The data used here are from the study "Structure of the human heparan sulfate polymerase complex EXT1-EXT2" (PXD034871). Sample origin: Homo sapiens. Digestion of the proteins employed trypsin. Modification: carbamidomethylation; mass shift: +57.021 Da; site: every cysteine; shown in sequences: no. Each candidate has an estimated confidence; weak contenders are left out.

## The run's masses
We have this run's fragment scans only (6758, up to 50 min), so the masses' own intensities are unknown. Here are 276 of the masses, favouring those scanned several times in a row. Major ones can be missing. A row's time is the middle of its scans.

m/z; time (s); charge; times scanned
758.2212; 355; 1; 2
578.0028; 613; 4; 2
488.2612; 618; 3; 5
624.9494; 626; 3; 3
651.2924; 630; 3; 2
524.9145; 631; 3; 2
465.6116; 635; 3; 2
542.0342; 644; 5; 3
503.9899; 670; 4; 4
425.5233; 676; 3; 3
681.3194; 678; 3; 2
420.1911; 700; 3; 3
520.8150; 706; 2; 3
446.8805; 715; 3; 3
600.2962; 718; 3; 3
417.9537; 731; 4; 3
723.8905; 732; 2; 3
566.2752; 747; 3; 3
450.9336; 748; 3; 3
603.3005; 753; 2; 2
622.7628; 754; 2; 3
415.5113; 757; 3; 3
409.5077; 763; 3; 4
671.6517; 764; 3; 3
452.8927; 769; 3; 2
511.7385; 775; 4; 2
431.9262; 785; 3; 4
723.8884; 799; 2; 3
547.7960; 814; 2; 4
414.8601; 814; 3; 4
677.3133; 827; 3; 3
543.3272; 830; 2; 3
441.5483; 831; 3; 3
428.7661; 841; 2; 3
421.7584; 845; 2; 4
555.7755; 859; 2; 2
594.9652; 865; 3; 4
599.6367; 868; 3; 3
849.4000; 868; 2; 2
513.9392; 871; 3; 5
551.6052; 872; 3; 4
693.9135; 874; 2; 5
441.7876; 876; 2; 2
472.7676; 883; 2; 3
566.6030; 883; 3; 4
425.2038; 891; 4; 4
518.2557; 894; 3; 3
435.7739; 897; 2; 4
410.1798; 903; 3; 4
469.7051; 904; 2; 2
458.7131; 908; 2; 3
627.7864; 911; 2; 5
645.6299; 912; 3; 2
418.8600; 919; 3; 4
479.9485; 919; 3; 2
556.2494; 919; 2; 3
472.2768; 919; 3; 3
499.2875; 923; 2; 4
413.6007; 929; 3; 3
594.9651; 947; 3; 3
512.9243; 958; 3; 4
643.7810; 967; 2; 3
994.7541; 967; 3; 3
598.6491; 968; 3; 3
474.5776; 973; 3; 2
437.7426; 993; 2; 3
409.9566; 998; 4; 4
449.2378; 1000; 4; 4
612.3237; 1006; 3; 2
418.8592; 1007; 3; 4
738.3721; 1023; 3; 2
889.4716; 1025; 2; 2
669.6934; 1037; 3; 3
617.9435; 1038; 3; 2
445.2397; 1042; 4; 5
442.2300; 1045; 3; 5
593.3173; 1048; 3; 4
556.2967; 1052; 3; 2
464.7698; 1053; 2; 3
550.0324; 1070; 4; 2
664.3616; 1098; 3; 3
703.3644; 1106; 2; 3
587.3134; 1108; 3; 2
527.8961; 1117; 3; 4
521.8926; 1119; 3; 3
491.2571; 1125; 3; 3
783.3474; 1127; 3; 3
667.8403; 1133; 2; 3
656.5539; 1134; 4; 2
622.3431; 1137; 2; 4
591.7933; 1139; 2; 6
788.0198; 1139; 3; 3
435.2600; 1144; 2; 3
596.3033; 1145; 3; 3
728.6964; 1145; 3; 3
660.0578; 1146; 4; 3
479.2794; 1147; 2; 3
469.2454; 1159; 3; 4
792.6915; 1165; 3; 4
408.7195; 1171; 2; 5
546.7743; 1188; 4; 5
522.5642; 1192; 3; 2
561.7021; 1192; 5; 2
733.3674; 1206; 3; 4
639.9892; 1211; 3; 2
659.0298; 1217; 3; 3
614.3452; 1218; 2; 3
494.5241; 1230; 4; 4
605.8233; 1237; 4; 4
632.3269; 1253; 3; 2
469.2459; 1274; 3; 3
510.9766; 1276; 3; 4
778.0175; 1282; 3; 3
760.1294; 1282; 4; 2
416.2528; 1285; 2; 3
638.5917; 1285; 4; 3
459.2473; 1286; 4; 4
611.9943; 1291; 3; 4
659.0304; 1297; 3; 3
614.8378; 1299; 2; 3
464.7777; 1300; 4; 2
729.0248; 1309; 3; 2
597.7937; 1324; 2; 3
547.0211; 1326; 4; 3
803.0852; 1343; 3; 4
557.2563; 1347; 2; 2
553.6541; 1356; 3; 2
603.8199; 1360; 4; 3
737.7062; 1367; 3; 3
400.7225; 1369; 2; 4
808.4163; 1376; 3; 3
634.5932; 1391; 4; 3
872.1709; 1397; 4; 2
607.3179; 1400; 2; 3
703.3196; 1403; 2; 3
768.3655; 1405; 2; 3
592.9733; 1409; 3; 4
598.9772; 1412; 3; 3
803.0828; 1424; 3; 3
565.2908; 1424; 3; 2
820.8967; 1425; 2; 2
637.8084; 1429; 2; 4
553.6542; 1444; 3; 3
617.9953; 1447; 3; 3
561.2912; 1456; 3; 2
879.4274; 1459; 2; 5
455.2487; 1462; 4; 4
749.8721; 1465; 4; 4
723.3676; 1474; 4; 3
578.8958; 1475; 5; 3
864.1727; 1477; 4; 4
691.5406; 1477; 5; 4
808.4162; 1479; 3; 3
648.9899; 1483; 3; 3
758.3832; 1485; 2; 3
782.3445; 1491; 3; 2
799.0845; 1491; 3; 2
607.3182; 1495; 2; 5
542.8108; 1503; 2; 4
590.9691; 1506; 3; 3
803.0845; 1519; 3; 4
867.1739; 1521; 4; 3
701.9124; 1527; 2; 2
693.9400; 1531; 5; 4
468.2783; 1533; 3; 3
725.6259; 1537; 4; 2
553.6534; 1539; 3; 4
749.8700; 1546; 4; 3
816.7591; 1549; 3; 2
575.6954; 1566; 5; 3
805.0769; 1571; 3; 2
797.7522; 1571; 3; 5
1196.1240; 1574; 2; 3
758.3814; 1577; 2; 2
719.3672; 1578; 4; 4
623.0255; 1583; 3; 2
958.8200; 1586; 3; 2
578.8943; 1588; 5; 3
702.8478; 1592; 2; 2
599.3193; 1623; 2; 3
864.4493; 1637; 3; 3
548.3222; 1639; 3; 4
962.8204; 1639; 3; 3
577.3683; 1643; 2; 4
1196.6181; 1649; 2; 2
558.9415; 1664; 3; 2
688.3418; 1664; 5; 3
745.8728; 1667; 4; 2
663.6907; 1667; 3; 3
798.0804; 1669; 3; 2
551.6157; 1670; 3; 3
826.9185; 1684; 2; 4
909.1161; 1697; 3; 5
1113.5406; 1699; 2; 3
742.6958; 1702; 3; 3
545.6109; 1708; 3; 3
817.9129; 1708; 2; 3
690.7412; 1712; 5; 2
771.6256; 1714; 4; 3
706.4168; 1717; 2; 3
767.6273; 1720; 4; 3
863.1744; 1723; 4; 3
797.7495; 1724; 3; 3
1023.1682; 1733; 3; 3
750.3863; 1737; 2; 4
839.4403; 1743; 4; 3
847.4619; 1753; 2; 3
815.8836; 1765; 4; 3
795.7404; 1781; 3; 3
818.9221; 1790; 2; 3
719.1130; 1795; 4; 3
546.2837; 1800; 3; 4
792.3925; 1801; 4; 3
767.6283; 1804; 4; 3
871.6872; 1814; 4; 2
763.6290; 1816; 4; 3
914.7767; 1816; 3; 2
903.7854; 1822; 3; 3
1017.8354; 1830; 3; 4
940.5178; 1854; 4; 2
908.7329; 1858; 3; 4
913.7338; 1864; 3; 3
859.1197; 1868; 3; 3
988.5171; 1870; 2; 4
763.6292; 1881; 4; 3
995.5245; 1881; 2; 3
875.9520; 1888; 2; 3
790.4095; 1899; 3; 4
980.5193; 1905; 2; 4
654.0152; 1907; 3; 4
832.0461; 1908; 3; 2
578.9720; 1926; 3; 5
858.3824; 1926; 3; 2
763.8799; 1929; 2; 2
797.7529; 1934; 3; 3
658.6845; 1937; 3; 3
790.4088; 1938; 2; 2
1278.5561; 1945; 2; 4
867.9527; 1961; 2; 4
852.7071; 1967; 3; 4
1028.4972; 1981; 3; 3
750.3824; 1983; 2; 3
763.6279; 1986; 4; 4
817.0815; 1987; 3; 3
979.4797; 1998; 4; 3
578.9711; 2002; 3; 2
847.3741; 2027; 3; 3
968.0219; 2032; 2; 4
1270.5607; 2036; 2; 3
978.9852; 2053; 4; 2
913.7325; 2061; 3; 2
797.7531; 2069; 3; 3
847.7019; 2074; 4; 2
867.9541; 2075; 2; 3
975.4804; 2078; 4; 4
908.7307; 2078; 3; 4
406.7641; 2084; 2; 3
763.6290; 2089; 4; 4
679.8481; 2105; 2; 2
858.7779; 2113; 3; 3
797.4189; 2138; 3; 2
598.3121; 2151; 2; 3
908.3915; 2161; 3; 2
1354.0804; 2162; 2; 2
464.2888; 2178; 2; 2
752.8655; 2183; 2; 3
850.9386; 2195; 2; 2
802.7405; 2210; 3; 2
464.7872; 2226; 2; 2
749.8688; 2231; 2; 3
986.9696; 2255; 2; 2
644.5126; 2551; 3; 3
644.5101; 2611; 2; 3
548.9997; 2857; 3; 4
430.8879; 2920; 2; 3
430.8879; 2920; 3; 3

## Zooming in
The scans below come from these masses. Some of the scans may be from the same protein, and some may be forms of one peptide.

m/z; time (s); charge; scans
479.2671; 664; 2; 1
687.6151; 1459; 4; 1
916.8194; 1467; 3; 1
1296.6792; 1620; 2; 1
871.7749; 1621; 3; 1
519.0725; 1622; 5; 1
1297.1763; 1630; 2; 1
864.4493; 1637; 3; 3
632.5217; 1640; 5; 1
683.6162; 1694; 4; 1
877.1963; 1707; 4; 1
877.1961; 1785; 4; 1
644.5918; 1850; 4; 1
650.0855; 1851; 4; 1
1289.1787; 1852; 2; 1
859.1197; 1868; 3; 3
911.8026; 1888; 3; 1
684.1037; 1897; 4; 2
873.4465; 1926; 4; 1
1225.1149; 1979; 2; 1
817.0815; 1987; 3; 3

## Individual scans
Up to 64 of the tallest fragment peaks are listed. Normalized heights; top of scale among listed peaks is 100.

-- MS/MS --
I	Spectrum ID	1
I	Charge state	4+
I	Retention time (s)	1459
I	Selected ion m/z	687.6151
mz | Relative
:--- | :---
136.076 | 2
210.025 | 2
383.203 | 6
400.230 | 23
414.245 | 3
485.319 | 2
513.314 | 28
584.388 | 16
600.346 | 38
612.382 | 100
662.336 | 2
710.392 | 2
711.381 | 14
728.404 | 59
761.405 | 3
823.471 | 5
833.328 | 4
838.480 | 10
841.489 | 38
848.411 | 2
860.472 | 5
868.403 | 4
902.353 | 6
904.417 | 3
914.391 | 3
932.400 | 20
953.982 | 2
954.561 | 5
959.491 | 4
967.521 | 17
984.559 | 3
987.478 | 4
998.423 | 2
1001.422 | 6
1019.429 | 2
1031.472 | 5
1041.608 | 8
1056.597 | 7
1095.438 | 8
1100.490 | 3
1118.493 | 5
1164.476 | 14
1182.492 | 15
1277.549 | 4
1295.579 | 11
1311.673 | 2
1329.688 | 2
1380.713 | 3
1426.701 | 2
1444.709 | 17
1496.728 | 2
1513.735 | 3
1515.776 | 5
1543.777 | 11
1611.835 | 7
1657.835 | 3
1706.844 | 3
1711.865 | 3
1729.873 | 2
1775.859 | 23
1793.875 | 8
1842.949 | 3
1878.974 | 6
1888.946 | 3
Top hit: RASVVVPEEKM(ox)SDVYSILQSIPQR, probability 99%
Protein: Exostosin-2 (EXT2, Q93063)
Assignments: y3 (400.230) | y5 (600.346) | y6 (728.404) | y7 (841.489) | y9 (1041.608) | b4 (414.245) | b5 (513.314) | b6 (612.382) | b8 (838.480) | b9 (967.521) | b12 (1329.688) | b13 (1444.709) | b14 (1543.777) | b15 (1706.844) | b16 (1793.875) | b17 2+ (953.982) | y3-NH3 (383.203) | y6-H2O (710.392) | y6-NH3 (711.381) | y7-H2O (823.471) | b12-H2O (1311.673) | b13-CH4SO (1380.713) | b13-H2O (1426.701) | b16-CH4SO (1729.873) | b16-H2O (1775.859) | b17-CH4SO (1842.949) | b17-H2O (1888.946) | a5 (485.319) | a6 (584.388) | a14 (1515.776) | Y immonium (136.076)

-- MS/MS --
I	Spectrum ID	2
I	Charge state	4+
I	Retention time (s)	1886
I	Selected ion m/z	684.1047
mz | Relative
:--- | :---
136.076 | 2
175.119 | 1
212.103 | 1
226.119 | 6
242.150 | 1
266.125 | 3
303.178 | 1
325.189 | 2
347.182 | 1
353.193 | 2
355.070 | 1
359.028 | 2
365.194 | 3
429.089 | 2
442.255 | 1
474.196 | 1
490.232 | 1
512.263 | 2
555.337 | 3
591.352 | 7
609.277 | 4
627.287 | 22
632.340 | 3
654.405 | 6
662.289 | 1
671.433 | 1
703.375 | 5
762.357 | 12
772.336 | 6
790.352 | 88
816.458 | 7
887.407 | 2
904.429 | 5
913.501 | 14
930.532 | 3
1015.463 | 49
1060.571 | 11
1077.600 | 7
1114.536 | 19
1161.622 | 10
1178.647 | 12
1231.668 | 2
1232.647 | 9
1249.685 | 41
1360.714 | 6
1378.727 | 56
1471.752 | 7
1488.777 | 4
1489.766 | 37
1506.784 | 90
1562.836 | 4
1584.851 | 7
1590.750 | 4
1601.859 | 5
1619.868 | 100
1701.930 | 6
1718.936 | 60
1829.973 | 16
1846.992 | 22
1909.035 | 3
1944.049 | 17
Top hit: HQVFDYPQVLQEATFCVVLRGAR, probability 99%
Protein: Exostosin-2 (EXT2, Q93063)
Assignments: y1 (175.119) | y3 (303.178) | y6 (671.433) | y8 (930.532) | y9 (1077.600) | y10 (1178.647) | y11 (1249.685) | y12 (1378.727) | y13 (1506.784) | y14 (1619.868) | y15 (1718.936) | y16 (1846.992) | y17 (1944.049) | b2 (266.125) | b3 (365.194) | b4 (512.263) | b5 (627.287) | b6 (790.352) | b7 (887.407) | b8 (1015.463) | b9 (1114.536) | y4-NH3 (442.255) | y5-NH3 (555.337) | y6-NH3 (654.405) | y8-NH3 (913.501) | y9-NH3 (1060.571) | y10-NH3 (1161.622) | y11-H2O (1231.668) | y11-NH3 (1232.647) | y12-H2O (1360.714) | y13-H2O (1488.777) | y13-NH3 (1489.766) | y14-H2O (1601.859) | y16-NH3 (1829.973) | b3-H2O (347.182) | b5-H2O (609.277) | b6-H2O (772.336) | a6 (762.357) | internal PQ (226.119) | internal LQ (242.150) | internal PQV (325.189) | internal QVFD (490.232) | Y immonium (136.076)

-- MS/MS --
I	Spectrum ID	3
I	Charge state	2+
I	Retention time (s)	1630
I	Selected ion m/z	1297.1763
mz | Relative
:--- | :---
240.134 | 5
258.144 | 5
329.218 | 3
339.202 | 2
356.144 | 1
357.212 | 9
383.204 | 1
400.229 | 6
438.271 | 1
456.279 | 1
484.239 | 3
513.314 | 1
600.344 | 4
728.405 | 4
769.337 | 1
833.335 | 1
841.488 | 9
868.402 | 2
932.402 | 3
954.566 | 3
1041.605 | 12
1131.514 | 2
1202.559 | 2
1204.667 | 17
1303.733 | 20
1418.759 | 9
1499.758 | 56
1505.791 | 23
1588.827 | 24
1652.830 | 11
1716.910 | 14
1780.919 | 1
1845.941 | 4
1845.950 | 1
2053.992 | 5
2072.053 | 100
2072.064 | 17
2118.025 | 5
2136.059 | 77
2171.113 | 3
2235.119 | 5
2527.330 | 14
Top hit: ASVVVPEEKM(ox)SDVYSILQSIPQR isolated at M+2, probability 99%
Protein: Exostosin-2 (EXT2, Q93063)
Assignments: y3 (400.229) | y4 (513.314) | y5 (600.344) | y6 (728.405) | y7 (841.488) | y8 (954.566) | y9 (1041.605) | y10 (1204.667) | y11 (1303.733) | y12 (1418.759) | y13 (1505.791) | y14 (1652.830) | y15 (1780.919) | y18 (2136.059) | y19 (2235.119) | b3 (258.144) | b4 (357.212) | b5 (456.279) | y3-NH3 (383.204) | y14-CH4SO (1588.827) | y18-CH4SO (2072.064) | b3-H2O (240.134) | b4-H2O (339.202) | b5-H2O (438.271) | b17-H2O (1845.941) | a4 (329.218) | internal PEE (356.144) | internal PEEK (484.239)

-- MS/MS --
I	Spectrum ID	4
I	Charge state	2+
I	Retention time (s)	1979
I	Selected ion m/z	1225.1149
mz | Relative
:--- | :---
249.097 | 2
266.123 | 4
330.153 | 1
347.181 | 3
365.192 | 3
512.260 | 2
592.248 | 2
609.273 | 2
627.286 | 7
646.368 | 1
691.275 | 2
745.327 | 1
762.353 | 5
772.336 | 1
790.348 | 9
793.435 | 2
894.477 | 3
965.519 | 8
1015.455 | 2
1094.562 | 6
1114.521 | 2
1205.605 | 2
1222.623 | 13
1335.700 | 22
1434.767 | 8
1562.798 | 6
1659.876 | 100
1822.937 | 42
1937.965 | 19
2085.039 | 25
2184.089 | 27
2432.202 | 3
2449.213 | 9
Relative to scan 2, the neutral mass is about 284.17 Da lighter. Recurring here: scan 2's b2, b3, b4, b5, b6, b8 and b9. Moved by the same mass: that scan's y8 to 646.368 (y5 here), y9 to 793.435 (y6 here), y10 to 894.477 (y7 here), y11 to 965.519 (y8 here), y12 to 1094.562 (y9 here).
Top hit: HQVFDYPQVLQEATFCVVLR, probability 99%
Protein: Exostosin-2 (EXT2, Q93063)
Assignments: y5 (646.368) | y6 (793.435) | y7 (894.477) | y8 (965.519) | y9 (1094.562) | y10 (1222.623) | y11 (1335.700) | y12 (1434.767) | y14 (1659.876) | y15 (1822.937) | y16 (1937.965) | y17 (2085.039) | y18 (2184.089) | b2 (266.123) | b3 (365.192) | b4 (512.260) | b5 (627.286) | b6 (790.348) | b8 (1015.455) | b9 (1114.521) | y10-NH3 (1205.605) | b2-NH3 (249.097) | b3-H2O (347.181) | b5-H2O (609.273) | b6-H2O (772.336) | a6 (762.353) | precursor (2449.213)

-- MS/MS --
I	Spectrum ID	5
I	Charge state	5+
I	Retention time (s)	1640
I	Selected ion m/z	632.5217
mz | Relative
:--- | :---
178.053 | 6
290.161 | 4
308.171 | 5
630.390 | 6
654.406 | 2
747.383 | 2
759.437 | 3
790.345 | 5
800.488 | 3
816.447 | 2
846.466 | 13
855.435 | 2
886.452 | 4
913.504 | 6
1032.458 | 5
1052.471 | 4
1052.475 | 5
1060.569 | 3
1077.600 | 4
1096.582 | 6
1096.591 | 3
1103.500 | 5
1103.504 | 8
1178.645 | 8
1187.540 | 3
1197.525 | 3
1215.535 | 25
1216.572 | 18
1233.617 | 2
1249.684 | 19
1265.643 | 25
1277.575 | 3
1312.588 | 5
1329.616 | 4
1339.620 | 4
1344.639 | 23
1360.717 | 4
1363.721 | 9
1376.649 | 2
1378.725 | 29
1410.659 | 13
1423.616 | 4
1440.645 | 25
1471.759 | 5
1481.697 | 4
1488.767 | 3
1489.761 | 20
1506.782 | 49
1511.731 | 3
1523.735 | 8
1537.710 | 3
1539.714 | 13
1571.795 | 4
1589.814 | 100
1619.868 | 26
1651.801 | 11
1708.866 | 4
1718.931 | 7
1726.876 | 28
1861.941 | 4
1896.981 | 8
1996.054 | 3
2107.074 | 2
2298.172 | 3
Relative to scan 2, this peptide measures about 425.18 Da heavier. Shared peaks include scan 2's y9, y10, y11, y12, y13, y14 and y15. Shifted by that mass: scan 2's b5 to 1052.471 (b8 here), b6 to 1215.535 (b9 here), b7 to 1312.588 (b10 here), b8 to 1440.645 (b11 here), b9 to 1539.714 (b12 here).
Top hit: CHKHQVFDYPQVLQEATFCVVLRGAR, probability 90%
Protein: Exostosin-2 (EXT2, Q93063)
Assignments: y9 (1077.600) | y10 (1178.645) | y11 (1249.684) | y12 (1378.725) | y13 (1506.782) | y14 (1619.868) | y15 (1718.931) | b8 (1052.471) | b9 (1215.535) | b10 (1312.588) | b11 (1440.645) | b12 (1539.714) | y6-NH3 (654.406) | y8-NH3 (913.504) | y9-NH3 (1060.569) | y12-H2O (1360.717) | y13-H2O (1488.767) | y13-NH3 (1489.761) | b9-H2O (1197.525) | b11-NH3 (1423.616) | a9 (1187.540)

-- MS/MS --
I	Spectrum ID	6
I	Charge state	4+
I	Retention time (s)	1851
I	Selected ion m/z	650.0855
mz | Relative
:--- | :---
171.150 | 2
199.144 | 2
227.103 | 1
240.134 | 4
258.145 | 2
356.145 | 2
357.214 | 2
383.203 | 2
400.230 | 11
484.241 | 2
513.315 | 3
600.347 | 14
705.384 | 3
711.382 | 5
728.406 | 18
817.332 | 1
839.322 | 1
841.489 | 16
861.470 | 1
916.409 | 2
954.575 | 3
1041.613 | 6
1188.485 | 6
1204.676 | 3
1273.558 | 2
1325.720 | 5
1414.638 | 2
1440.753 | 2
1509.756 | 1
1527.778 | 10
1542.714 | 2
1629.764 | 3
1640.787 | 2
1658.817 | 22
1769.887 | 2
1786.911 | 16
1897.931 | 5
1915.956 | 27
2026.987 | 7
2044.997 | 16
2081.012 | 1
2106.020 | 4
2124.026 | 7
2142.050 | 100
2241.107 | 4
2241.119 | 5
Relative to scan 1, the neutral mass is about 150.12 Da lighter. Recurring here: that scan's y3, y5, y6, y7 and y9.
Top hit: ASVVVPEEKMSDVYSILQSIPQR + a sodium ion in place of a proton (+21.982 Da) (site open), probability 90%
Protein: Exostosin-2 (EXT2, Q93063)
Assignments: y3 (400.230) | y4 (513.315) | y5 (600.347) | y6 (728.406) | y7 (841.489) | y8 (954.575) | y9 (1041.613) | y10 (1204.676) | y12 (1440.753) | y13 (1527.778) | y14 (1658.817) | y15 (1786.911) | y16 (1915.956) | y17 (2044.997) | y18 (2142.050) | y19 (2241.119) | b3 (258.145) | b4 (357.214) | y3-NH3 (383.203) | y6-NH3 (711.382) | y13-H2O (1509.756) | y15-NH3 (1769.887) | y16-H2O (1897.931) | y17-H2O (2026.987) | y18-H2O (2124.026) | b3-H2O (240.134) | internal VV-CO (171.150) | internal VV (199.144) | internal PE (227.103) | internal PEE (356.145) | internal PEEK (484.241)

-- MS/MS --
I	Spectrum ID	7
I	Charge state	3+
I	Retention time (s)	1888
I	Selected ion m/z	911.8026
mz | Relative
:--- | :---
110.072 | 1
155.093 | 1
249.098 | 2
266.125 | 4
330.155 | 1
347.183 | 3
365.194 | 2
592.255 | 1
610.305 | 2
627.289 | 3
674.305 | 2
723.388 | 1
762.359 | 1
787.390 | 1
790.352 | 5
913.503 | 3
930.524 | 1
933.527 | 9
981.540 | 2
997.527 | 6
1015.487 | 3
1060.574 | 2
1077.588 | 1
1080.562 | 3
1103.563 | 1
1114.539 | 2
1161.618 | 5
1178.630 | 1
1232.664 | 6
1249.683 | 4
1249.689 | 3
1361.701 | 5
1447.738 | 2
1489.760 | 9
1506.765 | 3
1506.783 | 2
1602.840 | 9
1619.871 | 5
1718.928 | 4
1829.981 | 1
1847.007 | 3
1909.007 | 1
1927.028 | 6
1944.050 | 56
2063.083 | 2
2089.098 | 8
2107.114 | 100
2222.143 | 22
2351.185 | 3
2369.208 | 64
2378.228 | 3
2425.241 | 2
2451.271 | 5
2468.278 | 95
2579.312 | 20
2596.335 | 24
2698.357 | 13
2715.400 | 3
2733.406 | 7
The same neutral mass as scan 2, at another charge and at about the same time. Shared peaks include scan 2's b9, y8, y11, y13, y14, y15, y16 and y17.
Top hit: HQVFDYPQVLQEATFCVVLRGAR, probability 99%
Protein: Exostosin-2 (EXT2, Q93063)
Assignments: y8 (930.524) | y11 (1249.683) | y13 (1506.783) | y14 (1619.871) | y15 (1718.928) | y16 (1847.007) | y17 (1944.050) | y18 (2107.114) | y19 (2222.143) | y20 (2369.208) | y21 (2468.278) | y22 (2596.335) | b2 (266.125) | b3 (365.194) | b5 (627.289) | b6 (790.352) | b9 (1114.539) | y8-NH3 (913.503) | y9-NH3 (1060.574) | y10-NH3 (1161.618) | y11-NH3 (1232.664) | y12-NH3 (1361.701) | y13-NH3 (1489.760) | y14-NH3 (1602.840) | y16-NH3 (1829.981) | y17-NH3 (1927.028) | y18-H2O (2089.098) | y20-H2O (2351.185) | y21-NH3 (2451.271) | y22-NH3 (2579.312) | b2-NH3 (249.098) | b3-H2O (347.183) | a6 (762.359) | precursor (2733.406) | H immonium (110.072)

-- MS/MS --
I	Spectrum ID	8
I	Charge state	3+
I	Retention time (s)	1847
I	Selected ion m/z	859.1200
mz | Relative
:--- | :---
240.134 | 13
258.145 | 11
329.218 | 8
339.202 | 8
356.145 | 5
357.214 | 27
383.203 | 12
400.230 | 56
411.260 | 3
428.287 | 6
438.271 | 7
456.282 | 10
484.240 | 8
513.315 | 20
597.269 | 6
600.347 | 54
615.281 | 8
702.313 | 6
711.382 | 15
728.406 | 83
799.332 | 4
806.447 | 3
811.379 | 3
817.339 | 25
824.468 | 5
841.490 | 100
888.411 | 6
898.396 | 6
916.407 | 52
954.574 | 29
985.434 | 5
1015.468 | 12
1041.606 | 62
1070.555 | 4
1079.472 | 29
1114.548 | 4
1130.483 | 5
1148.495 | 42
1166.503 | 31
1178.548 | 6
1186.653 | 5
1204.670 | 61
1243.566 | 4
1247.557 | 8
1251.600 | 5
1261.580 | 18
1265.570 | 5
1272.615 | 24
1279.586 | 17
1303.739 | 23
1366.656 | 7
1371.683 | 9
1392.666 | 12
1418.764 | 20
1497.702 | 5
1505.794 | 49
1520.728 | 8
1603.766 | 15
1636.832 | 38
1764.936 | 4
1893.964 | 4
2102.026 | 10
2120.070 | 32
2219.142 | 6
Compared with scan 6, the neutral mass is about 21.97 Da lighter. Shared peaks include that scan's y3, y4, y5, y6, y7, y8, y9 and y10. Shifted by that mass: scan 6's y12 to 1418.764, y13 to 1505.794, y14 to 1636.832, y15 to 1764.936, y16 to 1893.964.
Top hit: ASVVVPEEKMSDVYSILQSIPQR, probability 99%
Protein: Exostosin-2 (EXT2, Q93063)
Assignments: y3 (400.230) | y4 (513.315) | y5 (600.347) | y6 (728.406) | y7 (841.490) | y8 (954.574) | y9 (1041.606) | y10 (1204.670) | y11 (1303.739) | y12 (1418.764) | y13 (1505.794) | y14 (1636.832) | y15 (1764.936) | y16 (1893.964) | y18 (2120.070) | y19 (2219.142) | b3 (258.145) | b4 (357.214) | b5 (456.282) | b10 (1070.555) | b12 (1272.615) | b13 (1371.683) | y3-NH3 (383.203) | y6-NH3 (711.382) | y7-NH3 (824.468) | y10-H2O (1186.653) | b3-H2O (240.134) | b4-H2O (339.202) | b5-H2O (438.271) | b15-H2O (1603.766) | a4 (329.218) | a5 (428.287) | internal PEE (356.145) | internal PEEK (484.240) | internal PEEKM (615.281) | internal PEEKMS (702.313)

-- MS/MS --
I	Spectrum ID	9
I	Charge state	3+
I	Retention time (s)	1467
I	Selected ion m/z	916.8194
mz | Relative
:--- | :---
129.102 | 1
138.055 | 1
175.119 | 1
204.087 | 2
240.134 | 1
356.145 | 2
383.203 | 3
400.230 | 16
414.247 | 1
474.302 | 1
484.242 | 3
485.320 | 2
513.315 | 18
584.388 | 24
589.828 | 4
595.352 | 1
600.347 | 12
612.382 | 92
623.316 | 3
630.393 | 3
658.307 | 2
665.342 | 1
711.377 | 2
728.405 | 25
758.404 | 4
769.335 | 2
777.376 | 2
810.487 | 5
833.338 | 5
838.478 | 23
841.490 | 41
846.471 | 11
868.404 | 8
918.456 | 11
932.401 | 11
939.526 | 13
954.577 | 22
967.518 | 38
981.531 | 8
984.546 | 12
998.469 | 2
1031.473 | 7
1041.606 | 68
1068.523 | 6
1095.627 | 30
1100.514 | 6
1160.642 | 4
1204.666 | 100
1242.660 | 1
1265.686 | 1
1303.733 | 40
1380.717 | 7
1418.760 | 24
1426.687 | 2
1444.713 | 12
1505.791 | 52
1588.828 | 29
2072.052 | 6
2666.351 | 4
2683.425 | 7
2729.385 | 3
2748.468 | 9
Top hit: RASVVVPEEKM(ox)SDVYSILQSIPQR isolated at M+1, probability 99%
Protein: Exostosin-2 (EXT2, Q93063)
Assignments: y1 (175.119) | y3 (400.230) | y5 (600.347) | y6 (728.405) | y7 (841.490) | y8 (954.577) | y9 (1041.606) | y10 (1204.666) | y11 (1303.733) | y12 (1418.760) | y13 (1505.791) | y18 2+ (1068.523) | b4 (414.247) | b5 (513.315) | b6 (612.382) | b8 (838.478) | b9 (967.518) | b10 (1095.627) | b11 (1242.660) | b12 2+ (665.342) | b13 (1444.713) | y3-NH3 (383.203) | y6-NH3 (711.377) | y14-CH4SO (1588.828) | b6-NH3 (595.352) | b12-CH4SO (1265.686) | b13-CH4SO (1380.717) | b13-H2O (1426.687) | a5 (485.320) | a6 (584.388) | a8 (810.487) | a9 (939.526) | internal PEE (356.145) | internal PEEK (484.242)

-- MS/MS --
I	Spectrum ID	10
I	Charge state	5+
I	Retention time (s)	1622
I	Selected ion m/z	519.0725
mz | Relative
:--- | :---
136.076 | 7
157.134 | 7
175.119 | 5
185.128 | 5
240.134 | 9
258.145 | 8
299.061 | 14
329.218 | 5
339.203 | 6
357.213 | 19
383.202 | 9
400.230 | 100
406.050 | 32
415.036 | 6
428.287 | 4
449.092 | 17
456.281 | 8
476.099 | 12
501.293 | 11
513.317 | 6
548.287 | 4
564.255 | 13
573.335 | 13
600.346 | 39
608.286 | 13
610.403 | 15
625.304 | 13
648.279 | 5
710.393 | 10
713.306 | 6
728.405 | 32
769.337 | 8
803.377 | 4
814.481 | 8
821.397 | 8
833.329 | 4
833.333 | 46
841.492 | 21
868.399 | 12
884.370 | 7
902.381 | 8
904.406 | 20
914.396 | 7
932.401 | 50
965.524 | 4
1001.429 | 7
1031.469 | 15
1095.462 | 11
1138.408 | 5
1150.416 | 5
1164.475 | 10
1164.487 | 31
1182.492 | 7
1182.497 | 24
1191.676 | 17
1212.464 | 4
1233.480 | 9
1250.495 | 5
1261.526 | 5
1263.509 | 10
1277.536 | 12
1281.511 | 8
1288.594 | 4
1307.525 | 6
Relative to scan 8, the neutral mass is about 15.99 Da heavier. Recurring here: that scan's b3, b4, b5, y3, y4, y5, y6 and y7.
Top hit: ASVVVPEEKM(ox)SDVYSILQSIPQR, probability 90%
Protein: Exostosin-2 (EXT2, Q93063)
Assignments: y1 (175.119) | y3 (400.230) | y4 (513.317) | y5 (600.346) | y6 (728.405) | y7 (841.492) | b3 (258.145) | b4 (357.213) | b5 (456.281) | y3-NH3 (383.202) | y6-H2O (710.393) | b3-H2O (240.134) | b4-H2O (339.203) | a4 (329.218) | a5 (428.287) | Y immonium (136.076)

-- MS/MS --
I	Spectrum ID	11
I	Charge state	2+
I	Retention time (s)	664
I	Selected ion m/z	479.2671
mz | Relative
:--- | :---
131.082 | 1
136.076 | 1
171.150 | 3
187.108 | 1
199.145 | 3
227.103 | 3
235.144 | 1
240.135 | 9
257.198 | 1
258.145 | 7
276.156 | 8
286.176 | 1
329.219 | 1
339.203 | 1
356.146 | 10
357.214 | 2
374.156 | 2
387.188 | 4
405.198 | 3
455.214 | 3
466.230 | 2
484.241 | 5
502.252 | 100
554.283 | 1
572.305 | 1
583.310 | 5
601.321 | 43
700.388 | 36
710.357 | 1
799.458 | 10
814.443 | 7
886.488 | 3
Relative to scan 8, this peptide measures about 1617.82 Da lighter. Shared peaks include that scan's b3 and b4. Moved by the same mass: that scan's y18 to 502.252 (y4 here), y19 to 601.321 (y5 here).
Top hit: ASVVVPEEK, probability 99%
Protein: Exostosin-2 (EXT2, Q93063)
Assignments: y2 (276.156) | y3 (405.198) | y4 (502.252) | y5 (601.321) | y6 (700.388) | y7 (799.458) | y8 (886.488) | b3 (258.145) | b4 (357.214) | y3-H2O (387.188) | y4-H2O (484.241) | y5-H2O (583.310) | b3-H2O (240.135) | b4-H2O (339.203) | a2 (131.082) | a4 (329.219) | internal VV-CO (171.150) | internal SV (187.108) | internal VV (199.145) | internal PE (227.103) | internal SVV (286.176) | internal PEE (356.146) | internal VPEE (455.214)

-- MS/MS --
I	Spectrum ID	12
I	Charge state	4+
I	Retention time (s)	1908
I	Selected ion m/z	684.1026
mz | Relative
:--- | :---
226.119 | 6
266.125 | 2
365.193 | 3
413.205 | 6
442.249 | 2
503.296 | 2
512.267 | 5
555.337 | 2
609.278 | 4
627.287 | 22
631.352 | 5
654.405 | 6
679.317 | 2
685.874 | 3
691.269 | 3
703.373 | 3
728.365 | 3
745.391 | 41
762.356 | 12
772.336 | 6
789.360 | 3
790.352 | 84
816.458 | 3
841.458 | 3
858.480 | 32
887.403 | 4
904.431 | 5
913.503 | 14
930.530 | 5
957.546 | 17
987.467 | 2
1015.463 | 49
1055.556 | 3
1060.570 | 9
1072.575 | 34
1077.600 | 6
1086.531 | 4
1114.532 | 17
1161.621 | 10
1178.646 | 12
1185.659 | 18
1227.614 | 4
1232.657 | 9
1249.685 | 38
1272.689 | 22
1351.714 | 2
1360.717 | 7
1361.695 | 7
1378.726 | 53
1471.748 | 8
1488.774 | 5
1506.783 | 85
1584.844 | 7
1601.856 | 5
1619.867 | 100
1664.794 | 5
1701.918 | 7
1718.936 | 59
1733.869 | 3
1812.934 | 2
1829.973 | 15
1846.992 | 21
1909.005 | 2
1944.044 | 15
Same neutral mass as scan 7, at another charge and at about the same time. Shared peaks include that scan's b9, y8, y11, y13, y14, y15, y16 and y17.
Top hit: HQVFDYPQVLQEATFCVVLRGAR, probability 99%
Protein: Exostosin-2 (EXT2, Q93063)
Assignments: y8 (930.530) | y9 (1077.600) | y10 (1178.646) | y11 (1249.685) | y12 (1378.726) | y13 (1506.783) | y14 (1619.867) | y15 (1718.936) | y16 (1846.992) | y17 (1944.044) | b2 (266.125) | b3 (365.193) | b4 (512.267) | b5 (627.287) | b6 (790.352) | b7 (887.403) | b8 (1015.463) | b9 (1114.532) | b10 (1227.614) | y4-NH3 (442.249) | y5-NH3 (555.337) | y6-NH3 (654.405) | y8-NH3 (913.503) | y9-NH3 (1060.570) | y10-NH3 (1161.621) | y11-NH3 (1232.657) | y12-H2O (1360.717) | y12-NH3 (1361.695) | y13-H2O (1488.774) | y14-H2O (1601.856) | y15-NH3 (1701.918) | y16-NH3 (1829.973) | b5-H2O (609.278) | b6-H2O (772.336) | a6 (762.356) | a8 (987.467) | a9 (1086.531) | internal PQ (226.119)

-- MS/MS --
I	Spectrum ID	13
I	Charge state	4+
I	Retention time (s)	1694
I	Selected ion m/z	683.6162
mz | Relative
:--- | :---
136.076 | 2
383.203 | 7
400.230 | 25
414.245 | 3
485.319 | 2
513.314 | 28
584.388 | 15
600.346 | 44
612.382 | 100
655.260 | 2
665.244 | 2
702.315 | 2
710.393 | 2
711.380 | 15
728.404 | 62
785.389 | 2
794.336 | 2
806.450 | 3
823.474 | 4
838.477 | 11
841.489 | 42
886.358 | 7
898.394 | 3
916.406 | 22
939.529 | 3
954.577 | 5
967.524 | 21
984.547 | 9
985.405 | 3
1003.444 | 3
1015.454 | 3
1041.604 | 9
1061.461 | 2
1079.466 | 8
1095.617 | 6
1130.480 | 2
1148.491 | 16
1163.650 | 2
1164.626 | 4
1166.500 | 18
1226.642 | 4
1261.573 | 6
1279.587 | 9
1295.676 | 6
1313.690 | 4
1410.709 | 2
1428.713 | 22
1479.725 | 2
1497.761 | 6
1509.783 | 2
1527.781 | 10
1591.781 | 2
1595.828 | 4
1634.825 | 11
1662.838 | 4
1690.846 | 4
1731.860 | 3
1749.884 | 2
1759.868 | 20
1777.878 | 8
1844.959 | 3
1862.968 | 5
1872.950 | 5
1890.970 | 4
Against scan 1, this peptide measures about 16.00 Da lighter. Recurring here: scan 1's b6, b8, b9, y3, y5, y6, y7 and y9. Shifted by that mass: that scan's b12 to 1313.690, b13 to 1428.713, b14 to 1527.781, b15 to 1690.846, b16 to 1777.878.
Top hit: RASVVVPEEKMSDVYSILQSIPQR, probability 99%
Protein: Exostosin-2 (EXT2, Q93063)
Assignments: y3 (400.230) | y5 (600.346) | y6 (728.404) | y7 (841.489) | y8 (954.577) | y9 (1041.604) | b4 (414.245) | b5 (513.314) | b6 (612.382) | b8 (838.477) | b9 (967.524) | b10 (1095.617) | b12 (1313.690) | b13 (1428.713) | b14 (1527.781) | b15 (1690.846) | b16 (1777.878) | b17 (1890.970) | y3-NH3 (383.203) | y6-H2O (710.393) | y7-H2O (823.474) | b12-H2O (1295.676) | b13-H2O (1410.709) | b14-H2O (1509.783) | b16-H2O (1759.868) | b17-H2O (1872.950) | a5 (485.319) | a6 (584.388) | a9 (939.529) | a16 (1749.884) | a17 (1862.968) | internal PEEKMS (702.315) | Y immonium (136.076)

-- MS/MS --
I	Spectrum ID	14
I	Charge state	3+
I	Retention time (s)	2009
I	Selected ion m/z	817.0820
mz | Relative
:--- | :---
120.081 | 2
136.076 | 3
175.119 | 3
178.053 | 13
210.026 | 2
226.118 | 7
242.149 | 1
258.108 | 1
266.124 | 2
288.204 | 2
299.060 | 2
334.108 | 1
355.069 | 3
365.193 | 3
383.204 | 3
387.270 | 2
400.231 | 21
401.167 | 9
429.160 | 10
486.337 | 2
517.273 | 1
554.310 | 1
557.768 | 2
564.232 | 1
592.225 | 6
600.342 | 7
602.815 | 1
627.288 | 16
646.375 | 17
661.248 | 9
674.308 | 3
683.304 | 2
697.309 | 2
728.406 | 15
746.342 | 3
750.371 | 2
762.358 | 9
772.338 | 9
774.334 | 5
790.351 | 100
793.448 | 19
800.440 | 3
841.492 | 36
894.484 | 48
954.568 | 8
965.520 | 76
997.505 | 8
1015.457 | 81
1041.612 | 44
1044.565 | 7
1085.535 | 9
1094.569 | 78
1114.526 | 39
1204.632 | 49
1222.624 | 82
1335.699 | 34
Same neutral mass as scan 4, in a different charge state and at about the same time. Shared peaks include that scan's b9, y5, y6, y7, y8, y9, y10 and y11.
Top hit: HQVFDYPQVLQEATFCVVLR, probability 99%
Protein: Exostosin-2 (EXT2, Q93063)
Assignments: y1 (175.119) | y2 (288.204) | y3 (387.270) | y4 (486.337) | y5 (646.375) | y6 (793.448) | y7 (894.484) | y8 (965.520) | y9 (1094.569) | y10 (1222.624) | y11 (1335.699) | b2 (266.124) | b3 (365.193) | b5 (627.288) | b6 (790.351) | b8 (1015.457) | b9 (1114.526) | b9 2+ (557.768) | y10-H2O (1204.632) | y10-H2O 2+ (602.815) | b6-H2O (772.338) | a6 (762.358) | internal PQ (226.118) | internal LQ (242.149) | internal QE (258.108) | F immonium (120.081) | Y immonium (136.076)

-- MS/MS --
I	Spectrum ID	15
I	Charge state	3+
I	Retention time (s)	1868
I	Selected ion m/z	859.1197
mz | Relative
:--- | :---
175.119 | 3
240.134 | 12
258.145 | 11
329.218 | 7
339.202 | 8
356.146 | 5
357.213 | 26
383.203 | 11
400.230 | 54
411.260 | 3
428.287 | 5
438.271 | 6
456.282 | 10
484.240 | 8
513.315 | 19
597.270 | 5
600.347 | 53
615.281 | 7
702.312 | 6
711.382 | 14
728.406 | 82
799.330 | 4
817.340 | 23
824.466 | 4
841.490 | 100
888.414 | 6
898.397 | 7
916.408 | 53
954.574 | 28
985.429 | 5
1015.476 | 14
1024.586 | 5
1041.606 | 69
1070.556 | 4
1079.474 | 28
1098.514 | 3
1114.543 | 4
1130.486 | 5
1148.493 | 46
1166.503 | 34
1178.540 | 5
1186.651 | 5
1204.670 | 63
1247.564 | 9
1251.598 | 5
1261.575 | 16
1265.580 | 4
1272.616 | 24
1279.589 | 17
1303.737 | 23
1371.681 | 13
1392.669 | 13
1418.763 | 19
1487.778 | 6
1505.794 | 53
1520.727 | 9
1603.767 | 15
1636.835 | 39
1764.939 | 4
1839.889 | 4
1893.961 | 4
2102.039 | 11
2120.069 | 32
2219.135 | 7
The same precursor as scan 8 and at about the same time. Shared peaks include scan 8's y11, y12, y13, y14, y15, y16, y18 and y19.
Top hit: ASVVVPEEKMSDVYSILQSIPQR, probability 99%
Protein: Exostosin-2 (EXT2, Q93063)
Assignments: y1 (175.119) | y3 (400.230) | y4 (513.315) | y5 (600.347) | y6 (728.406) | y7 (841.490) | y8 (954.574) | y9 (1041.606) | y10 (1204.670) | y11 (1303.737) | y12 (1418.763) | y13 (1505.794) | y14 (1636.835) | y15 (1764.939) | y16 (1893.961) | y18 (2120.069) | y19 (2219.135) | b3 (258.145) | b4 (357.213) | b5 (456.282) | b10 (1070.556) | b12 (1272.616) | b13 (1371.681) | y3-NH3 (383.203) | y6-NH3 (711.382) | y7-NH3 (824.466) | y9-NH3 (1024.586) | y10-H2O (1186.651) | y13-H2O (1487.778) | b3-H2O (240.134) | b4-H2O (339.202) | b5-H2O (438.271) | b15-H2O (1603.767) | a4 (329.218) | a5 (428.287) | internal PEE (356.146) | internal PEEK (484.240) | internal PEEKM (615.281) | internal PEEKMS (702.312)

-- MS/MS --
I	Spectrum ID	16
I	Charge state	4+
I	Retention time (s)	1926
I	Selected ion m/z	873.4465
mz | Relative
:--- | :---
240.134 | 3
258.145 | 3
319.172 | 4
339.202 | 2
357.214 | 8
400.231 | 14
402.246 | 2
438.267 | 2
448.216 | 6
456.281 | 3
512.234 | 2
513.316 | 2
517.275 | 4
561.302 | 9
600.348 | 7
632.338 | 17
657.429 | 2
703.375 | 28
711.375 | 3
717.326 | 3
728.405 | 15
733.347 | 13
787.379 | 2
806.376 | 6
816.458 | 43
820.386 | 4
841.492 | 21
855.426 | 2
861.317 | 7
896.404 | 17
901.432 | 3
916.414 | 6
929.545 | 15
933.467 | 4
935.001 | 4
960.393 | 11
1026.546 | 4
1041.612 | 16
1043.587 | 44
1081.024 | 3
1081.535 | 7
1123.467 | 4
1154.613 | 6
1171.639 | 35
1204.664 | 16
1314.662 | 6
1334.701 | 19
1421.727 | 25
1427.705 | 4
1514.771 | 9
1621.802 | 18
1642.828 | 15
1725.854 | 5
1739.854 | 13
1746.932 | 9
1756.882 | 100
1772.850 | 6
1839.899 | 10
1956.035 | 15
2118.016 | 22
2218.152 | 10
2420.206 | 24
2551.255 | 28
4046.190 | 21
Top hit: ASVVVPEEKMSDVYSILQSIPQRQIEEMQR isolated at M+1, probability 90%
Protein: Exostosin-2 (EXT2, Q93063)
Assignments: y10 (1314.662) | y12 (1514.771) | y13 (1642.828) | y15 2+ (935.001) | y16 (1956.035) | y18 (2218.152) | y20 (2420.206) | y21 (2551.255) | b3 (258.145) | b4 (357.214) | b5 (456.281) | b15 (1621.802) | y6-H2O (787.379) | y7-NH3 (916.414) | b3-H2O (240.134) | b4-H2O (339.202) | b5-H2O (438.267) | b24-NH3 2+ (1334.701)

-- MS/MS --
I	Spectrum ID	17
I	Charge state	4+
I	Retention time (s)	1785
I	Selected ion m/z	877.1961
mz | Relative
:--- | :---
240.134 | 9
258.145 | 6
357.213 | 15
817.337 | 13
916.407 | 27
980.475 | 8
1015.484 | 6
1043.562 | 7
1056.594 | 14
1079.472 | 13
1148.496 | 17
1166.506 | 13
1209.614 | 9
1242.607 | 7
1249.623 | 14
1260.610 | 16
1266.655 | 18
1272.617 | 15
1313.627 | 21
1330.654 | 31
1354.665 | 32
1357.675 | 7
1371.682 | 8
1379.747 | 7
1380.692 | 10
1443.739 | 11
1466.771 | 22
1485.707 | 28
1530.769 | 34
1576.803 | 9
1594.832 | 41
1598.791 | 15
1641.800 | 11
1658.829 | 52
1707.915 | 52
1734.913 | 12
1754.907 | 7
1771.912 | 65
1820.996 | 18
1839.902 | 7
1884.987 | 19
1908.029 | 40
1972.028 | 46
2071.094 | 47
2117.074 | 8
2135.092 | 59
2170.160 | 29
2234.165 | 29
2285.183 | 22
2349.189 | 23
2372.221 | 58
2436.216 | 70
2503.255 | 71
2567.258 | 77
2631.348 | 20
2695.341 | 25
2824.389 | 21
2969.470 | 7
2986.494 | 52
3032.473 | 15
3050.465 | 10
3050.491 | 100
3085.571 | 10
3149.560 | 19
Against scan 8, this peptide measures about 930.42 Da heavier. Shared peaks include that scan's b3, b4, b12 and b13. Moved by the same mass: scan 8's y3 to 1330.654 (y10 here), y4 to 1443.739 (y11 here), y5 to 1530.769 (y12 here), y6 to 1658.829 (y13 here), y7 to 1771.912 (y14 here).
Top hit: ASVVVPEEKMSDVYSILQSIPQRQIEEM(ox)QR, probability 98%
Protein: Exostosin-2 (EXT2, Q93063)
Assignments: y10 (1330.654) | y11 (1443.739) | y12 (1530.769) | y13 (1658.829) | y14 (1771.912) | y15 (1884.987) | y16 (1972.028) | y17 (2135.092) | y18 (2234.165) | y19 (2349.189) | y20 (2436.216) | y21 (2567.258) | y22 (2695.341) | y23 (2824.389) | y25 (3050.491) | y26 (3149.560) | b3 (258.145) | b4 (357.213) | b12 (1272.617) | b13 (1371.682) | y10-CH4SO (1266.655) | y10-NH3 (1313.627) | y11-CH4SO (1379.747) | y12-CH4SO (1466.771) | y13-CH4SO (1594.832) | y13-NH3 (1641.800) | y14-CH4SO (1707.915) | y15-CH4SO (1820.996) | y16-CH4SO (1908.029) | y17-CH4SO (2071.094) | y17-H2O (2117.074) | y18-CH4SO (2170.160) | y19-CH4SO (2285.183) | y20-CH4SO (2372.221) | y20-H2O 2+ (1209.614) | y21-CH4SO (2503.255) | y22-CH4SO (2631.348) | y25-CH4SO (2986.494) | y25-H2O (3032.473) | y26-CH4SO (3085.571) | b3-H2O (240.134) | b13-NH3 (1354.665)

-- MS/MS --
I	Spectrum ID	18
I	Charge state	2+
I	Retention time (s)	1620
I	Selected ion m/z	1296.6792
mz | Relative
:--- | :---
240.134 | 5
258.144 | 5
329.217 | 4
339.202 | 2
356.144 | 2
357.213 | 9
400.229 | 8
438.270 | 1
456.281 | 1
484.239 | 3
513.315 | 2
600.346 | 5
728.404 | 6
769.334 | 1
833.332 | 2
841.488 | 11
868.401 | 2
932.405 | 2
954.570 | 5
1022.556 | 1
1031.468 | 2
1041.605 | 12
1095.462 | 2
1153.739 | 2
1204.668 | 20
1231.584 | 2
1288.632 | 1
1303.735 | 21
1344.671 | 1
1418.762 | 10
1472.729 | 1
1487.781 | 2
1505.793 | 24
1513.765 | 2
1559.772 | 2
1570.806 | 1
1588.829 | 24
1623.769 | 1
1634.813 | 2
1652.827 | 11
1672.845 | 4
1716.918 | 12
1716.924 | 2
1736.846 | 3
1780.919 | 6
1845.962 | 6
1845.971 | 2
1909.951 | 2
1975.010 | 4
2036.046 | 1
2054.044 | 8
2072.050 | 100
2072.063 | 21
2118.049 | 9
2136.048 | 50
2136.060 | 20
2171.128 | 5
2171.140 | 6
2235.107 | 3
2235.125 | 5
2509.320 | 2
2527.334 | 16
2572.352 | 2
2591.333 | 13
Top hit: ASVVVPEEKM(ox)SDVYSILQSIPQR isolated at M+1, probability 99%
Protein: Exostosin-2 (EXT2, Q93063)
Assignments: y3 (400.229) | y4 (513.315) | y5 (600.346) | y6 (728.404) | y7 (841.488) | y8 (954.570) | y9 (1041.605) | y10 (1204.668) | y11 (1303.735) | y12 (1418.762) | y13 (1505.793) | y14 (1652.827) | y15 (1780.919) | y16 (1909.951) | y18 (2136.060) | y19 (2235.125) | b3 (258.144) | b4 (357.213) | b5 (456.281) | y13-H2O (1487.781) | y14-CH4SO (1588.829) | y14-H2O (1634.813) | y15-CH4SO (1716.924) | y16-CH4SO (1845.971) | y17-CH4SO (1975.010) | y18-CH4SO (2072.063) | y18-H2O (2118.049) | y19-CH4SO (2171.128) | b3-H2O (240.134) | b4-H2O (339.202) | b5-H2O (438.270) | b10-CH4SO (1022.556) | a4 (329.217) | precursor (2591.333) | internal PEE (356.144) | internal PEEK (484.239)

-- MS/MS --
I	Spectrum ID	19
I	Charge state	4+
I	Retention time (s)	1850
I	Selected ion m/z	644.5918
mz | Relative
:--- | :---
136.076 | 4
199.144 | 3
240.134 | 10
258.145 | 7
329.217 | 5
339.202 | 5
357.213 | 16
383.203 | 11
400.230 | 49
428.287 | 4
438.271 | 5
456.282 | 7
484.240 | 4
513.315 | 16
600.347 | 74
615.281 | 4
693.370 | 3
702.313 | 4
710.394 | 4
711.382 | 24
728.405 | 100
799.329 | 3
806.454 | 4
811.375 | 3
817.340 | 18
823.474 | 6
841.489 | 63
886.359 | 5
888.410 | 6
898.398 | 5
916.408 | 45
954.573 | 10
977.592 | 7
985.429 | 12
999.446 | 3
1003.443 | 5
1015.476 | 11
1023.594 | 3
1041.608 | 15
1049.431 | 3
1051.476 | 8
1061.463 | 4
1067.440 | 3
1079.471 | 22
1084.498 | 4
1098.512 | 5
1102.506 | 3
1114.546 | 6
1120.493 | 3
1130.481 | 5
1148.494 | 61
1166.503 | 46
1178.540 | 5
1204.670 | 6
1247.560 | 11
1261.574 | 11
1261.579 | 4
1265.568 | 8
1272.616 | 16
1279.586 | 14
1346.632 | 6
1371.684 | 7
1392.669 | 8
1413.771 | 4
Same neutral mass as scan 8, at another charge and at about the same time. Shared peaks include scan 8's y3, y4, y5, y6, y7, y8, y9 and y10.
Top hit: ASVVVPEEKMSDVYSILQSIPQR, probability 99%
Protein: Exostosin-2 (EXT2, Q93063)
Assignments: y3 (400.230) | y4 (513.315) | y5 (600.347) | y6 (728.405) | y7 (841.489) | y8 (954.573) | y9 (1041.608) | y10 (1204.670) | b3 (258.145) | b4 (357.213) | b5 (456.282) | b12 (1272.616) | b13 (1371.684) | y3-NH3 (383.203) | y6-H2O (710.394) | y6-NH3 (711.382) | y7-H2O (823.474) | y9-H2O (1023.594) | b3-H2O (240.134) | b4-H2O (339.202) | b5-H2O (438.271) | a4 (329.217) | a5 (428.287) | internal VV (199.144) | internal PEEK (484.240) | internal PEEKM (615.281) | internal PEEKMS (702.313) | Y immonium (136.076)

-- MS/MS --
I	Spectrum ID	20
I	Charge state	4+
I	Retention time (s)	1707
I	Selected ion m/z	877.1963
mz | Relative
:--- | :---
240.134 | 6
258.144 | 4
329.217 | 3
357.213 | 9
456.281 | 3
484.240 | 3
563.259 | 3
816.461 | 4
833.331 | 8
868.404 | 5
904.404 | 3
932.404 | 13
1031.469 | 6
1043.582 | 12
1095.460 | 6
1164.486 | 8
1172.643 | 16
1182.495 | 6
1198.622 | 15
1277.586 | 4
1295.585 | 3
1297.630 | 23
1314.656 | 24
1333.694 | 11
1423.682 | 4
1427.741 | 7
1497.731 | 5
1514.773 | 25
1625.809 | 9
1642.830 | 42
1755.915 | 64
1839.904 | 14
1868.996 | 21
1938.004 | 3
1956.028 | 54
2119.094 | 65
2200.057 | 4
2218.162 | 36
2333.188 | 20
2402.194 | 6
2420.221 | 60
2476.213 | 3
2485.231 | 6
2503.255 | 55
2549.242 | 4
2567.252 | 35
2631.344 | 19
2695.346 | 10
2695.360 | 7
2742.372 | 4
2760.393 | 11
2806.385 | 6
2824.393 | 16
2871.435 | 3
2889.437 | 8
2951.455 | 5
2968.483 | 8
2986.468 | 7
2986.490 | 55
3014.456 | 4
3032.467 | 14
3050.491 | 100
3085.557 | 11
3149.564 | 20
The same precursor as scan 17. A modification may sit on another residue here, which would move the fragments between the two sites. The peaks in common include that scan's b3, b4, y21, y22, y23, y25 and y26.
Top hit: ASVVVPEEKM(ox)SDVYSILQSIPQRQIEEMQR, probability 99%
Protein: Exostosin-2 (EXT2, Q93063)
Assignments: y4 (563.259) | y10 (1314.656) | y11 (1427.741) | y12 (1514.773) | y13 (1642.830) | y14 (1755.915) | y15 (1868.996) | y16 (1956.028) | y17 (2119.094) | y18 (2218.162) | y19 (2333.188) | y20 (2420.221) | y21 (2567.252) | y22 (2695.360) | y23 (2824.393) | y25 (3050.491) | y26 (3149.564) | b3 (258.144) | b4 (357.213) | b5 (456.281) | y10-NH3 (1297.630) | y13-NH3 (1625.809) | y16-H2O (1938.004) | y20-H2O (2402.194) | y21-CH4SO (2503.255) | y21-H2O (2549.242) | y22-CH4SO (2631.344) | y23-CH4SO (2760.393) | y23-H2O (2806.385) | y24-CH4SO (2889.437) | y25-CH4SO (2986.490) | y25-H2O (3032.467) | y26-CH4SO (3085.557) | b3-H2O (240.134) | a4 (329.217) | internal PEEK (484.240)

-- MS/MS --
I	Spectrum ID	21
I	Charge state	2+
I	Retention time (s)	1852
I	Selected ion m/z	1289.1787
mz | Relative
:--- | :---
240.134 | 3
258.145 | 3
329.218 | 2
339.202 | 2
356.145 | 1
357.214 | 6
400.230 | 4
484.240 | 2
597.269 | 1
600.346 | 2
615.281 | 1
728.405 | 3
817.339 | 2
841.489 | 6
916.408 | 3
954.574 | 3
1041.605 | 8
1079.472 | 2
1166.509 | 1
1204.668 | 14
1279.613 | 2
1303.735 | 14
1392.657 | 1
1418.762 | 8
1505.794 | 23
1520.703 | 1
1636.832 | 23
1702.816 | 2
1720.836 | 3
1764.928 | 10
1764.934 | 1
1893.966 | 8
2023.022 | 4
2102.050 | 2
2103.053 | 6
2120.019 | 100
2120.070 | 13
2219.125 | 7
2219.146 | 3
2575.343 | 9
Top hit: ASVVVPEEKMSDVYSILQSIPQR isolated at M+2, probability 99%
Protein: Exostosin-2 (EXT2, Q93063)
Assignments: y3 (400.230) | y5 (600.346) | y6 (728.405) | y7 (841.489) | y8 (954.574) | y9 (1041.605) | y10 (1204.668) | y11 (1303.735) | y12 (1418.762) | y13 (1505.794) | y14 (1636.832) | y15 (1764.934) | y16 (1893.966) | y17 (2023.022) | y18 (2120.070) | y19 (2219.146) | b3 (258.145) | b4 (357.214) | y18-H2O (2102.050) | y18-NH3 (2103.053) | b3-H2O (240.134) | b4-H2O (339.202) | a4 (329.218) | precursor (2575.343) | internal PEE (356.145) | internal PEEK (484.240) | internal PEEKM (615.281)

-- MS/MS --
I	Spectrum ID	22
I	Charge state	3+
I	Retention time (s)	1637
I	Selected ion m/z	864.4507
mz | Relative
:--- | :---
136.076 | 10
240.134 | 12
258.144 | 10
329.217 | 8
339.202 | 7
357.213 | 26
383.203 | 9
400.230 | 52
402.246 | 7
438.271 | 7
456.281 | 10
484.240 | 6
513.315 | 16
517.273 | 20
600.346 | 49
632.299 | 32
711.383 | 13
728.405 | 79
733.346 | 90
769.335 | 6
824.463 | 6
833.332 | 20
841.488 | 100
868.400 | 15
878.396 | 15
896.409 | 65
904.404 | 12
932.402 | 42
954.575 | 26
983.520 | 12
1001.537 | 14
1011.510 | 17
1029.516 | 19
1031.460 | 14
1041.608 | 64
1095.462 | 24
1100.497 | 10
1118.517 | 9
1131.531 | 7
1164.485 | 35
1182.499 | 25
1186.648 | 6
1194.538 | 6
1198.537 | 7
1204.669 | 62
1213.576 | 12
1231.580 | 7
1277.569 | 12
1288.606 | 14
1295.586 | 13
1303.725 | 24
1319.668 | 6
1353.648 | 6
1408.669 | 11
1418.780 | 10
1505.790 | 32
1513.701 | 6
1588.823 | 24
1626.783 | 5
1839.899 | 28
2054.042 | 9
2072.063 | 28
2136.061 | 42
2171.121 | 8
The same neutral mass as scan 10, in a different charge state and at about the same time. The peaks in common include scan 10's b3, b4, b5, y3, y4, y5, y6 and y7.
Top hit: ASVVVPEEKM(ox)SDVYSILQSIPQR, probability 98%
Protein: Exostosin-2 (EXT2, Q93063)
Assignments: y3 (400.230) | y4 (513.315) | y5 (600.346) | y6 (728.405) | y7 (841.488) | y8 (954.575) | y9 (1041.608) | y10 (1204.669) | y11 (1303.725) | y13 (1505.790) | y18 (2136.061) | b3 (258.144) | b4 (357.213) | b5 (456.281) | b12 (1288.606) | y3-NH3 (383.203) | y6-NH3 (711.383) | y7-NH3 (824.463) | y10-H2O (1186.648) | y14-CH4SO (1588.823) | y18-CH4SO (2072.063) | y19-CH4SO (2171.121) | b3-H2O (240.134) | b4-H2O (339.202) | b5-H2O (438.271) | a4 (329.217) | internal PEEK (484.240) | Y immonium (136.076)

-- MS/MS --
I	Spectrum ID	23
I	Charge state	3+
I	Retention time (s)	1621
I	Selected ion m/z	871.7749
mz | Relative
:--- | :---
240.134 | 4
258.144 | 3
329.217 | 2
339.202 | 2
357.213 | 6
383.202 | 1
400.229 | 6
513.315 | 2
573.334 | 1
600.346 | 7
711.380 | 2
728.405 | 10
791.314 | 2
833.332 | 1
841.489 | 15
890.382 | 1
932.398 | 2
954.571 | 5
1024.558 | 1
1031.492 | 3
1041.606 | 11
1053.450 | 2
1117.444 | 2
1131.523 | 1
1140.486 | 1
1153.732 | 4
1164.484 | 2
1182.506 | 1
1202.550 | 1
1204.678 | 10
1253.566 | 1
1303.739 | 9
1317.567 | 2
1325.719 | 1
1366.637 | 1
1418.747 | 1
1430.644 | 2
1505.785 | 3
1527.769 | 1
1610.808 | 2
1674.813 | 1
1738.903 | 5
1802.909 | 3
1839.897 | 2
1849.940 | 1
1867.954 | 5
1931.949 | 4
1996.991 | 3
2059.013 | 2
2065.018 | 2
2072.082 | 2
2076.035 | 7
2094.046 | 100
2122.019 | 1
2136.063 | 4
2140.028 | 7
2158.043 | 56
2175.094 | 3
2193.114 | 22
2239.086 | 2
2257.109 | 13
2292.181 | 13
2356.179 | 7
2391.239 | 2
Compared with scan 6, this peptide measures about 15.99 Da heavier. Recurring here: scan 6's y4, y5, y6, y7, y8, y9, y10 and y13. Moved by the same mass: scan 6's y14 to 1674.813, y15 to 1802.909, y16 to 1931.949, y18 to 2158.043, y19 to 2257.109.
Top hit: ASVVVPEEKM(ox)SDVYSILQSIPQR and a sodium ion in place of a proton (+21.982 Da), position not fixed by the fragments, probability 90%
Protein: Exostosin-2 (EXT2, Q93063)
Assignments: y3 (400.229) | y4 (513.315) | y5 (600.346) | y6 (728.405) | y7 (841.489) | y8 (954.571) | y9 (1041.606) | y10 (1204.678) | y11 (1303.739) | y13 (1527.769) | y14 (1674.813) | y15 (1802.909) | y16 (1931.949) | y18 (2158.043) | y19 (2257.109) | y20 (2356.179) | b3 (258.144) | b4 (357.213) | y3-NH3 (383.202) | y6-NH3 (711.380) | y14-CH4SO (1610.808) | y15-CH4SO (1738.903) | y16-CH4SO (1867.954) | y17-CH4SO (1996.991) | y18-CH4SO (2094.046) | y18-H2O (2140.028) | y19-CH4SO (2193.114) | y19-H2O (2239.086) | y20-CH4SO (2292.181) | y21-CH4SO (2391.239) | b3-H2O (240.134) | b4-H2O (339.202) | a4 (329.217)

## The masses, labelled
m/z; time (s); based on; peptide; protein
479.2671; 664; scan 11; ASVVVPEEK; EXT2
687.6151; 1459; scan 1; RASVVVPEEKM(ox)SDVYSILQSIPQR; EXT2
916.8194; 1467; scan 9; RASVVVPEEKM(ox)SDVYSILQSIPQR isolated at M+1; EXT2
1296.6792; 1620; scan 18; ASVVVPEEKM(ox)SDVYSILQSIPQR isolated at M+1; EXT2
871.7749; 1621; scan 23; ASVVVPEEKM(ox)SDVYSILQSIPQR, carrying a sodium ion in place of a proton (+21.982 Da) at an undetermined site; EXT2
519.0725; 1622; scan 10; ASVVVPEEKM(ox)SDVYSILQSIPQR; EXT2
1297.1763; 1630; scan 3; ASVVVPEEKM(ox)SDVYSILQSIPQR isolated at M+2; EXT2
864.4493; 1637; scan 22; ASVVVPEEKM(ox)SDVYSILQSIPQR; EXT2
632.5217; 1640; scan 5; CHKHQVFDYPQVLQEATFCVVLRGAR; EXT2
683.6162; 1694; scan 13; RASVVVPEEKMSDVYSILQSIPQR; EXT2
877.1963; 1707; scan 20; ASVVVPEEKM(ox)SDVYSILQSIPQRQIEEMQR; EXT2
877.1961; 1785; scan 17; ASVVVPEEKMSDVYSILQSIPQRQIEEM(ox)QR; EXT2
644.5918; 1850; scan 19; ASVVVPEEKMSDVYSILQSIPQR; EXT2
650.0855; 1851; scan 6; ASVVVPEEKMSDVYSILQSIPQR and a sodium ion in place of a proton (+21.982 Da), position not fixed by the fragments; EXT2
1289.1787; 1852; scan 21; ASVVVPEEKMSDVYSILQSIPQR isolated at M+2; EXT2
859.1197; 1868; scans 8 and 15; ASVVVPEEKMSDVYSILQSIPQR; EXT2
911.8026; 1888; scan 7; HQVFDYPQVLQEATFCVVLRGAR; EXT2
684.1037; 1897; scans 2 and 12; HQVFDYPQVLQEATFCVVLRGAR; EXT2
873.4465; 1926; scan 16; ASVVVPEEKMSDVYSILQSIPQRQIEEMQR isolated at M+1; EXT2
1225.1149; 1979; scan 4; HQVFDYPQVLQEATFCVVLR; EXT2
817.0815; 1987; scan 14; HQVFDYPQVLQEATFCVVLR; EXT2

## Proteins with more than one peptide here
- Scans 1, 2, 3, 4, 5, 6, 7, 8, 9, 10, 11, 12, 13, 14, 15, 16, 17, 18, 19, 20, 21, 22 and 23: 7 peptides of Exostosin-2 (EXT2, Q93063). These scans cover residues 300-325 and 360-390 of its 718 residues.